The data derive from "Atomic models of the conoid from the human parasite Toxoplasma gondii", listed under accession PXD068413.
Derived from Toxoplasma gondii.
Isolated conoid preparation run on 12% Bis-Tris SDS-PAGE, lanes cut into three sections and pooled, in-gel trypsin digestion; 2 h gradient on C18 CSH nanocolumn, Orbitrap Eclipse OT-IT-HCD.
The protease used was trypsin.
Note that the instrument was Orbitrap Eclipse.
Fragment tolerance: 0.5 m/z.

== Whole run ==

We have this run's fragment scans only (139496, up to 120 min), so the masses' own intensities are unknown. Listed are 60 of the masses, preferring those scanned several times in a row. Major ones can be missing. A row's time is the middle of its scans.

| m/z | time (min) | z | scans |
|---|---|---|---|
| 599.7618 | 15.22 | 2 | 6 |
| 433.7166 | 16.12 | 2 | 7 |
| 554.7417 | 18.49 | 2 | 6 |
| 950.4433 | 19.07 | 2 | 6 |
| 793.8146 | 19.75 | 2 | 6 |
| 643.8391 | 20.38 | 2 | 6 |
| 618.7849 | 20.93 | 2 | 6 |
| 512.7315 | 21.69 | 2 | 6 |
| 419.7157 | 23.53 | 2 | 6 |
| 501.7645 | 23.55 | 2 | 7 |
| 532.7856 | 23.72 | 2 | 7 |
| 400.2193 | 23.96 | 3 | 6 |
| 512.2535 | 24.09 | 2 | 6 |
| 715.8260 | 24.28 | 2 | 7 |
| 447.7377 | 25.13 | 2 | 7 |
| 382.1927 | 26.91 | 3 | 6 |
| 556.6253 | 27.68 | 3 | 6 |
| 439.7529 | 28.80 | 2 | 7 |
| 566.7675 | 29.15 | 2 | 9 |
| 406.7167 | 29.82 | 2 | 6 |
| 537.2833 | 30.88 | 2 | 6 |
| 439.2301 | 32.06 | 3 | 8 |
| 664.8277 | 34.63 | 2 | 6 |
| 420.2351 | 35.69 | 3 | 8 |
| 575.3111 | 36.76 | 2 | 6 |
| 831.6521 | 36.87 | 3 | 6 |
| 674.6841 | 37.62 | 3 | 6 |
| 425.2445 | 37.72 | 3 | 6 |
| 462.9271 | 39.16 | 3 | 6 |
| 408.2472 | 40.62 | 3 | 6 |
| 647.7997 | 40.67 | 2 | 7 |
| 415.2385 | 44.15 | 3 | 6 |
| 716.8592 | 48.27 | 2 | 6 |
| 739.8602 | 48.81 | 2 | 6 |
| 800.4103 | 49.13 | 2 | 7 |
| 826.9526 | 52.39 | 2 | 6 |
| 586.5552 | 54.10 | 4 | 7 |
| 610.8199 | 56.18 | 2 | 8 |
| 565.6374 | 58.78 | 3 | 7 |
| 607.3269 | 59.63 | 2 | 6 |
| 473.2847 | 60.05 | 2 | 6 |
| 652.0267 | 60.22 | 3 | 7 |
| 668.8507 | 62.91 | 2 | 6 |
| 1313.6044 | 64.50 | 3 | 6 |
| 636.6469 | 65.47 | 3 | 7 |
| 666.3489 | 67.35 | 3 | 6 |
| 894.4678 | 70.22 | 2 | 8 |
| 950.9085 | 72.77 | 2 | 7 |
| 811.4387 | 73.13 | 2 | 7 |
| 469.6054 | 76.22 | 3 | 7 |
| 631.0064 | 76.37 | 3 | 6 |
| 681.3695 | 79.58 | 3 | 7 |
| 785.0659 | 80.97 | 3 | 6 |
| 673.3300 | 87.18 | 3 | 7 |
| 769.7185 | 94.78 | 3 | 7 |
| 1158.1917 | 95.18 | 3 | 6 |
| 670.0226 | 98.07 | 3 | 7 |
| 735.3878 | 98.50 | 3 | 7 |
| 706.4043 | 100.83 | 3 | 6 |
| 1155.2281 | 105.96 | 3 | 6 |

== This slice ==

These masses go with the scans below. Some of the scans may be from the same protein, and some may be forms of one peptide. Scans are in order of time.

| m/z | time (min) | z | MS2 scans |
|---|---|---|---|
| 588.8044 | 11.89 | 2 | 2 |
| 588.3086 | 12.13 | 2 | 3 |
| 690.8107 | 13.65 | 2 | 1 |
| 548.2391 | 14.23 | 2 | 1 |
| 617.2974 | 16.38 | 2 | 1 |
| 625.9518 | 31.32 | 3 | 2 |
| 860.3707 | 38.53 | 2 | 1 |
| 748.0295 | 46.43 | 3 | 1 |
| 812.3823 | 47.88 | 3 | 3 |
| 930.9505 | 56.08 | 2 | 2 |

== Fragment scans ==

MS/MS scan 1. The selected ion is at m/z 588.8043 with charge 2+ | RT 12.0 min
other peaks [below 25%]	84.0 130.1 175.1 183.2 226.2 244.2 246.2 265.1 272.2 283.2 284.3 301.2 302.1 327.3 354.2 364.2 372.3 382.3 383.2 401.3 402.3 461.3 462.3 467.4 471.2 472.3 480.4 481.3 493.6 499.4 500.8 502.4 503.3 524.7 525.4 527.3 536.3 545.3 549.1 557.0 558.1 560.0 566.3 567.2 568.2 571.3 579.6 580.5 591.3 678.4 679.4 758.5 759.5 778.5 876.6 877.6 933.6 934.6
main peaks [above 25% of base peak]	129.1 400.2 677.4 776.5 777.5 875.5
Assignment: GDKVVSESQAR at M+1
Certainty: very strong, 99%
Other contenders: -
From: Uncharacterized protein (TGRH88_067820, A0A7J6K1W3)
Fragment matches:
  175.1 y1
  246.2 y2
  283.2 b3-H2O
  301.2 b3
  372.3 a4
  382.3 b4-H2O
  400.2 b4
  401.3 b4 M+1
  461.3 y4
  462.3 y4 M+1
  499.4 b5
  502.4 y9++
  579.6 precursor-H2O++
  677.4 y6
  678.4 y6 M+1
  758.5 y7-H2O
  776.5 y7
  777.5 y7 M+1
  875.5 y8
  876.6 y8 M+1

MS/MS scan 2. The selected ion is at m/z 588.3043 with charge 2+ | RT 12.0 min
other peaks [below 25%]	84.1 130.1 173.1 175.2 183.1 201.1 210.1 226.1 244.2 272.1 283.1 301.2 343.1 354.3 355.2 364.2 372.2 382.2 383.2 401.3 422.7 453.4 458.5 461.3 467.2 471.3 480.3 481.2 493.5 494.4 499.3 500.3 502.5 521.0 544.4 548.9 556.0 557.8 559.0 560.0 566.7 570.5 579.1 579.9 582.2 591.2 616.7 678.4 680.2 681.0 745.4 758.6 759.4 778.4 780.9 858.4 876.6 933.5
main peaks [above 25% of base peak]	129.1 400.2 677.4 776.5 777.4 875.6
Assignment: GDKVVSESQAR
Certainty: very strong, 99%
Other contenders: -
From: Uncharacterized protein (TGRH88_067820, A0A7J6K1W3)
Fragment matches:
  173.1 b2
  175.2 y1
  283.1 b3-H2O
  301.2 b3
  372.2 a4
  382.2 b4-H2O
  400.2 b4
  401.3 b4 M+1
  461.3 y4
  471.3 a5
  499.3 b5
  502.5 y9++
  579.1 precursor-H2O++
  677.4 y6
  678.4 y6 M+1
  776.5 y7
  777.4 y7 M+1
  875.6 y8
  876.6 y8 M+1

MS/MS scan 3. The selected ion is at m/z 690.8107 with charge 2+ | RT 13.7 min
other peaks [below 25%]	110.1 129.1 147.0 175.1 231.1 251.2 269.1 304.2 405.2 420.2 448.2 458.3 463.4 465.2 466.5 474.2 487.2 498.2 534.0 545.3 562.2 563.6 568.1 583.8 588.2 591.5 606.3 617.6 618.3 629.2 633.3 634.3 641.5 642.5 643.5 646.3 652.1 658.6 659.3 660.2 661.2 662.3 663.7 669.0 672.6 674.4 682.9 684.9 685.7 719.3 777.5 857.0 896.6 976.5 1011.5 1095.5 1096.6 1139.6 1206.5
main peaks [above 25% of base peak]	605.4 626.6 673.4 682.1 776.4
Assignment: ERGFDGQGETER
Certainty: very strong, 99%
Other contenders: -
From: Uncharacterized protein (TGRH88_067820, A0A7J6K1W3)
Fragment matches:
  175.1 y1
  269.1 b2-NH3
  304.2 y2
  405.2 y3
  588.2 b5-NH3
  605.4 b5
  606.3 b5 M+1
  626.6 y11++
  634.3 a6
  662.3 b6
  682.1 precursor-H2O++
  719.3 y6
  776.4 y7
  777.5 y7 M+1
  976.5 b9
  1095.5 y10
  1096.6 y10 M+1
  1206.5 b11

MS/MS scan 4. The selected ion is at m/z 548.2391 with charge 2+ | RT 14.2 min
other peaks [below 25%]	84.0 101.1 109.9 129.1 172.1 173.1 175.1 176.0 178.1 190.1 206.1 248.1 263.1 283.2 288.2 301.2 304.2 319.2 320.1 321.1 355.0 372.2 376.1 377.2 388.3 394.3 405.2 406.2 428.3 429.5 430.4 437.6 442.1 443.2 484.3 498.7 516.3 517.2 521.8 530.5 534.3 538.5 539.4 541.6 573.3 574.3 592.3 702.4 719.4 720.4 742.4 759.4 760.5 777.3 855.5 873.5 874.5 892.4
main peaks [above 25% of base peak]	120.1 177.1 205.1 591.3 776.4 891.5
Compared with scan 3, this peptide measures about 285.14 Da lighter. Recurring here: scan 3's y1, y2, y3, y6 and y7. Moved by the same mass: scan 3's b5 to 320.1 (b3 here), b6 to 377.2 (b4 here).
Assignment: GFDGQGETER
Certainty: very strong, 99%
Other contenders: -
From: Uncharacterized protein (TGRH88_067820, A0A7J6K1W3)
Fragment matches:
  120.1 immonium F
  175.1 y1
  177.1 a2
  205.1 b2
  304.2 y2
  320.1 b3
  377.2 b4
  388.3 y3-NH3
  405.2 y3
  406.2 y3 M+1
  516.3 y4-H2O
  534.3 y4
  539.4 precursor-H2O++
  573.3 y5-H2O
  574.3 y5-NH3
  591.3 y5
  592.3 y5 M+1
  702.4 y6-NH3
  719.4 y6
  720.4 y6 M+1
  759.4 y7-NH3
  760.5 y7-NH3 M+1
  776.4 y7
  777.3 y7 M+1
  873.5 y8-H2O
  891.5 y8
  892.4 y8 M+1

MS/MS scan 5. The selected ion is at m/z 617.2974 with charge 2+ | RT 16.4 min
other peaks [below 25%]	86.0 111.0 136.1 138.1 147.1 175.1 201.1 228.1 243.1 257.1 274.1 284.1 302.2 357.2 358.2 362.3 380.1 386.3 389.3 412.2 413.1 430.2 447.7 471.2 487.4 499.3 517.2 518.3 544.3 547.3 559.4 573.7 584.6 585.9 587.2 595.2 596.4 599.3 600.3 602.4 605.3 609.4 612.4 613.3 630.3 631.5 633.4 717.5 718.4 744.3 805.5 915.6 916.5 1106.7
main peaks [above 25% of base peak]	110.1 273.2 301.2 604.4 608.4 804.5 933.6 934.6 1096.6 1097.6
Assignment: HYESLPSTSGR
Certainty: very strong, 99%
Other contenders: -
From: Uncharacterized protein (TGRH88_067820, A0A7J6K1W3)
Fragment matches:
  86.0 immonium L/I
  136.1 immonium Y
  175.1 y1
  273.2 a2
  284.1 b2-NH3
  301.2 b2
  412.2 b3-H2O
  413.1 b3-H2O M+1
  430.2 b3
  499.3 b4-H2O
  517.2 b4
  518.3 b4 M+1
  602.4 a5
  604.4 y6
  605.3 y6 M+1
  608.4 precursor-H2O++
  612.4 b5-H2O
  613.3 b5-H2O M+1
  630.3 b5
  717.5 y7
  718.4 y7 M+1
  804.5 y8
  805.5 y8 M+1
  915.6 b8 or y9-H2O
  933.6 y9
  934.6 y9 M+1
  1096.6 y10
  1097.6 y10 M+1

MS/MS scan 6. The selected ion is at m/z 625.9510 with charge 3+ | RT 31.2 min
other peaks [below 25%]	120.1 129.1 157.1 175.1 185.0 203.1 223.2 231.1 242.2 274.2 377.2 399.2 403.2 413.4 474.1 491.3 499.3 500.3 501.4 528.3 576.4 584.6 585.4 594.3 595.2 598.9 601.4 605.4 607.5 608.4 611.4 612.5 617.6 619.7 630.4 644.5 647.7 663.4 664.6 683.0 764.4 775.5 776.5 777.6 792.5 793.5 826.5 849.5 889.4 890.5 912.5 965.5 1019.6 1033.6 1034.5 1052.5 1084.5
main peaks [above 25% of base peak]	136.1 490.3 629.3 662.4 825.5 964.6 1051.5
Assignment: RLEETYGDSYGDSEVR
Certainty: very strong, 99%
Other contenders: -
From: Uncharacterized protein (TGRH88_067820, A0A7J6K1W3)
Fragment matches:
  129.1 a1
  136.1 immonium Y
  157.1 y1-H2O
  175.1 y1
  274.2 y2
  399.2 b3
  403.2 y3
  413.4 y7++
  490.3 y4
  491.3 y4 M+1
  528.3 b4
  598.9 b10-H2O++
  601.4 a5
  605.4 y5
  611.4 b5-H2O
  629.3 b5
  630.4 b5 M+1
  662.4 y6
  663.4 y6 M+1
  764.4 a6
  775.5 b6-NH3
  792.5 b6
  793.5 b6 M+1
  825.5 y7
  826.5 y7 M+1
  849.5 b7
  912.5 y8
  964.6 b8
  965.5 b8 M+1
  1033.6 b9-H2O
  1034.5 b9-H2O M+1
  1051.5 b9
  1052.5 b9 M+1
  1084.5 y10

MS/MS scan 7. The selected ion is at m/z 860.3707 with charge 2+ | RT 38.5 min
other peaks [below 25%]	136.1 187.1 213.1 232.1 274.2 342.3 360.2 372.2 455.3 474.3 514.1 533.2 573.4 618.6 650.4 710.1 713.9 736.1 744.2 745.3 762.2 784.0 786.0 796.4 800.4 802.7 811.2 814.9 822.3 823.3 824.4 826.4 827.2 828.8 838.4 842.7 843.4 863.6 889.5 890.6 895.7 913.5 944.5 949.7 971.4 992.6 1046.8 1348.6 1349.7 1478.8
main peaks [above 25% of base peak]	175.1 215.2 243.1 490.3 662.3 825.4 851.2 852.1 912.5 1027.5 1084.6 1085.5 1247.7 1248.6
Relative to scan 6, the neutral mass is about 156.10 Da lighter. The peaks in common include that scan's y1, y2, y4, y6, y7, y8 and y10. Moved by the same mass: scan 6's b3 to 243.1 (b2 here), b4 to 372.2 (b3 here).
Assignment: LEETYGDSYGDSEVR
Certainty: very strong, 99%
Other contenders: -
From: Uncharacterized protein (TGRH88_067820, A0A7J6K1W3)
Fragment matches:
  136.1 immonium Y
  175.1 y1
  215.2 a2
  243.1 b2
  274.2 y2
  372.2 b3
  455.3 b4-H2O
  490.3 y4
  662.3 y6
  825.4 y7
  826.4 y7 M+1
  851.2 precursor-H2O++
  912.5 y8
  913.5 y8 M+1
  1027.5 y9
  1084.6 y10
  1085.5 y10 M+1
  1247.7 y11
  1248.6 y11 M+1
  1348.6 y12
  1349.7 y12 M+1

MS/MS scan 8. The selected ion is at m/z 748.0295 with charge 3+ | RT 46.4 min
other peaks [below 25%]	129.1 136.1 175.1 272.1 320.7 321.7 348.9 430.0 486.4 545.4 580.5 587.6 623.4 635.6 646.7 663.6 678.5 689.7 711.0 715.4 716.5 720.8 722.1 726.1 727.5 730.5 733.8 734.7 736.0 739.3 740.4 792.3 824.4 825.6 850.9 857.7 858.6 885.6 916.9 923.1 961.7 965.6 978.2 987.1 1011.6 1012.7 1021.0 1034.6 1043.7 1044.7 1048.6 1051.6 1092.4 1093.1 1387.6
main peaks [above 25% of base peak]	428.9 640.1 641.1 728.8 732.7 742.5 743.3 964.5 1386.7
Against scan 6, this peptide measures about 366.24 Da heavier. Shared peaks include scan 6's b6, b8, b9 and y1.
Assignment: RLEETYGDSYGDSEVRLPR
Certainty: very strong, 99%
Other contenders: -
From: Uncharacterized protein (TGRH88_067820, A0A7J6K1W3)
Fragment matches:
  129.1 a1
  136.1 immonium Y
  175.1 y1
  272.1 y2
  320.7 y5++
  428.9 y7++
  486.4 y8++
  623.4 y5-NH3
  640.1 y11++
  726.1 y13++
  792.3 b6
  964.5 b8
  965.6 b8 M+1
  987.1 y17++
  1034.6 b18++ or y18-H2O++
  1043.7 y18++
  1051.6 b9
  1386.7 b12
  1387.6 b12 M+1

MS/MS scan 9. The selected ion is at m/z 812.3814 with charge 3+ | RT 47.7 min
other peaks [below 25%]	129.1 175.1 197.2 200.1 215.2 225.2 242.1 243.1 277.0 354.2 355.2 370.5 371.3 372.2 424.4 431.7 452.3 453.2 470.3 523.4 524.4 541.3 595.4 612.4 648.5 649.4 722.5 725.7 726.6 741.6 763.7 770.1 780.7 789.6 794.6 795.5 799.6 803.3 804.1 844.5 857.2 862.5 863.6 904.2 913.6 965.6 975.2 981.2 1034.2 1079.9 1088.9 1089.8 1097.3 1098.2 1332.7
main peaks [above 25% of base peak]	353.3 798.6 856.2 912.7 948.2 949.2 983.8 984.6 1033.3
Assignment: ELQVAAIDGGGESSSGDLRESSDR
Certainty: very strong, 99%
Other contenders: -
From: Uncharacterized protein (TGRH88_067820, A0A7J6K1W3)
Fragment matches:
  175.1 y1
  215.2 a2
  225.2 b2-H2O
  353.3 b3-H2O
  371.3 b3
  372.2 b3 M+1
  452.3 b4-H2O
  470.3 b4
  523.4 b5-H2O
  541.3 b5
  595.4 b6-NH3
  612.4 b6
  648.5 y12++
  741.6 y14++
  770.1 y15++
  798.6 y16++
  844.5 y7-H2O
  856.2 y17++
  862.5 y7
  863.6 y7 M+1
  912.7 y18++
  948.2 y19++
  983.8 y20++
  1033.3 y21++
  1097.3 y22++

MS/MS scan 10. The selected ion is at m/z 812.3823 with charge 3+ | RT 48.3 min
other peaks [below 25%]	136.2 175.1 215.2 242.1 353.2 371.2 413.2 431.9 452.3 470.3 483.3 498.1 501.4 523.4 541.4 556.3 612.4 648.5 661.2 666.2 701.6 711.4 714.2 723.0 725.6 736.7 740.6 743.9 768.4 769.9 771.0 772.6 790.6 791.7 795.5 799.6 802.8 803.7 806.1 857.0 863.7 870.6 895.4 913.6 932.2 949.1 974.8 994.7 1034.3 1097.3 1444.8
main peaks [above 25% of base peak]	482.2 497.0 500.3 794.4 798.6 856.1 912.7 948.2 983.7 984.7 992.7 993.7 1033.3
The same precursor as scan 9. Shared peaks include scan 9's y15++, y16++, y17++, y18++, y19++, y20++, y21++ and y22++.
Assignment: ELQVAAIDGGGESSSGDLRESSDR
Certainty: very strong, 99%
Other contenders: -
From: Uncharacterized protein (TGRH88_067820, A0A7J6K1W3)
Fragment matches:
  175.1 y1
  215.2 a2
  353.2 b3-H2O
  371.2 b3
  431.9 y7++
  452.3 b4-H2O
  470.3 b4
  541.4 b5
  612.4 b6
  648.5 y12++
  701.6 b15++
  725.6 b7
  769.9 y15++
  798.6 y16++
  856.1 y17++
  912.7 y18++
  948.2 y19++
  983.7 y20++
  1033.3 y21++
  1097.3 y22++

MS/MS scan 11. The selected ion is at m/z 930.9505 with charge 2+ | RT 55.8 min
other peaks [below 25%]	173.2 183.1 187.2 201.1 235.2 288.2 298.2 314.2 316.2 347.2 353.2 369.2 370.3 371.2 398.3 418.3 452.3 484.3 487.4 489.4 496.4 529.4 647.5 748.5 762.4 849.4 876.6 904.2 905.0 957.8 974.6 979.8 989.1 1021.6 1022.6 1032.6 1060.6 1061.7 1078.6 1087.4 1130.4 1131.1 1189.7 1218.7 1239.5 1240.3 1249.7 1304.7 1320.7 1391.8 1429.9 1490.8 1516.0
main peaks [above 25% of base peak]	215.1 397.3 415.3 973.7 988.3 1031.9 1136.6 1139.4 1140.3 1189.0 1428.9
Assignment: ELQVAAIDGGGESSSGDLR
Certainty: strong, 90%
Other contenders: -
From: Uncharacterized protein (TGRH88_067820, A0A7J6K1W3)
Fragment matches:
  215.1 a2
  288.2 y2
  353.2 b3-H2O
  371.2 b3
  452.3 b4-H2O
  529.4 y5-H2O
  1021.6 y11
  1022.6 y11 M+1
  1136.6 y12
  1249.7 y13
  1320.7 y14
  1391.8 y15
  1490.8 y16

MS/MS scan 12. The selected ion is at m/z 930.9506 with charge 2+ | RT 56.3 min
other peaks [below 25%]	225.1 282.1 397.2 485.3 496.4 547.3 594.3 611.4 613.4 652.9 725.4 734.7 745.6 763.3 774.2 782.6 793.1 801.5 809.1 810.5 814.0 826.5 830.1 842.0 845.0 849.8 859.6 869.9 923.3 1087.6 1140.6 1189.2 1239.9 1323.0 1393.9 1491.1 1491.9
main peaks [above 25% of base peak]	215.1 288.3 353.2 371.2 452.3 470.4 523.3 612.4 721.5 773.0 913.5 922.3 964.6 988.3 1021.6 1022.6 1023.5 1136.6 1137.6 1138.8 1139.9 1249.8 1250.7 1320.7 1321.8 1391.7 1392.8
Same precursor as scan 11 and at about the same time. Shared peaks include scan 11's b3, y2, y11, y12, y13, y14 and y15.
Assignment: ELQVAAIDGGGESSSGDLR
Certainty: very strong, 99%
Other contenders: -
From: Uncharacterized protein (TGRH88_067820, A0A7J6K1W3)
Fragment matches:
  225.1 b2-H2O
  288.3 y2
  353.2 b3-H2O
  371.2 b3
  452.3 b4-H2O
  470.4 b4
  547.3 y5
  594.3 b6-H2O
  612.4 b6
  613.4 b6 M+1
  721.5 y7
  922.3 precursor-H2O++
  964.6 y10
  1021.6 y11
  1022.6 y11 M+1
  1136.6 y12
  1137.6 y12 M+1
  1249.8 y13
  1250.7 y13 M+1
  1320.7 y14
  1321.8 y14 M+1
  1391.7 y15
  1392.8 y15 M+1

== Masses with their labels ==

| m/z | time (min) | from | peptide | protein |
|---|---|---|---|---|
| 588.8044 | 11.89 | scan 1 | GDKVVSESQAR at M+1 | Uncharacterized protein (A0A7J6K1W3) |
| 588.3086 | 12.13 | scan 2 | GDKVVSESQAR | Uncharacterized protein (A0A7J6K1W3) |
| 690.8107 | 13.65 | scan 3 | ERGFDGQGETER | Uncharacterized protein (A0A7J6K1W3) |
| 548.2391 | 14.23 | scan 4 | GFDGQGETER | Uncharacterized protein (A0A7J6K1W3) |
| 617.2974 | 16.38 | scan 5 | HYESLPSTSGR | Uncharacterized protein (A0A7J6K1W3) |
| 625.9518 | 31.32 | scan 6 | RLEETYGDSYGDSEVR | Uncharacterized protein (A0A7J6K1W3) |
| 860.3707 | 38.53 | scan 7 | LEETYGDSYGDSEVR | Uncharacterized protein (A0A7J6K1W3) |
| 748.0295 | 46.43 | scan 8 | RLEETYGDSYGDSEVRLPR | Uncharacterized protein (A0A7J6K1W3) |
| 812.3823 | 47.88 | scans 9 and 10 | ELQVAAIDGGGESSSGDLRESSDR | Uncharacterized protein (A0A7J6K1W3) |
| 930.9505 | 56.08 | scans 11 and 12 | ELQVAAIDGGGESSSGDLR | Uncharacterized protein (A0A7J6K1W3) |

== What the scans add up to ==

- Scans 1, 2, 3, 4, 5, 6, 7, 8, 9, 10, 11 and 12: 9 peptides of Uncharacterized protein (TGRH88_067820, A0A7J6K1W3). These scans cover residues 845-863, 933-943, 980-991, 996-1019 and 1040-1050 of its 1082 residues.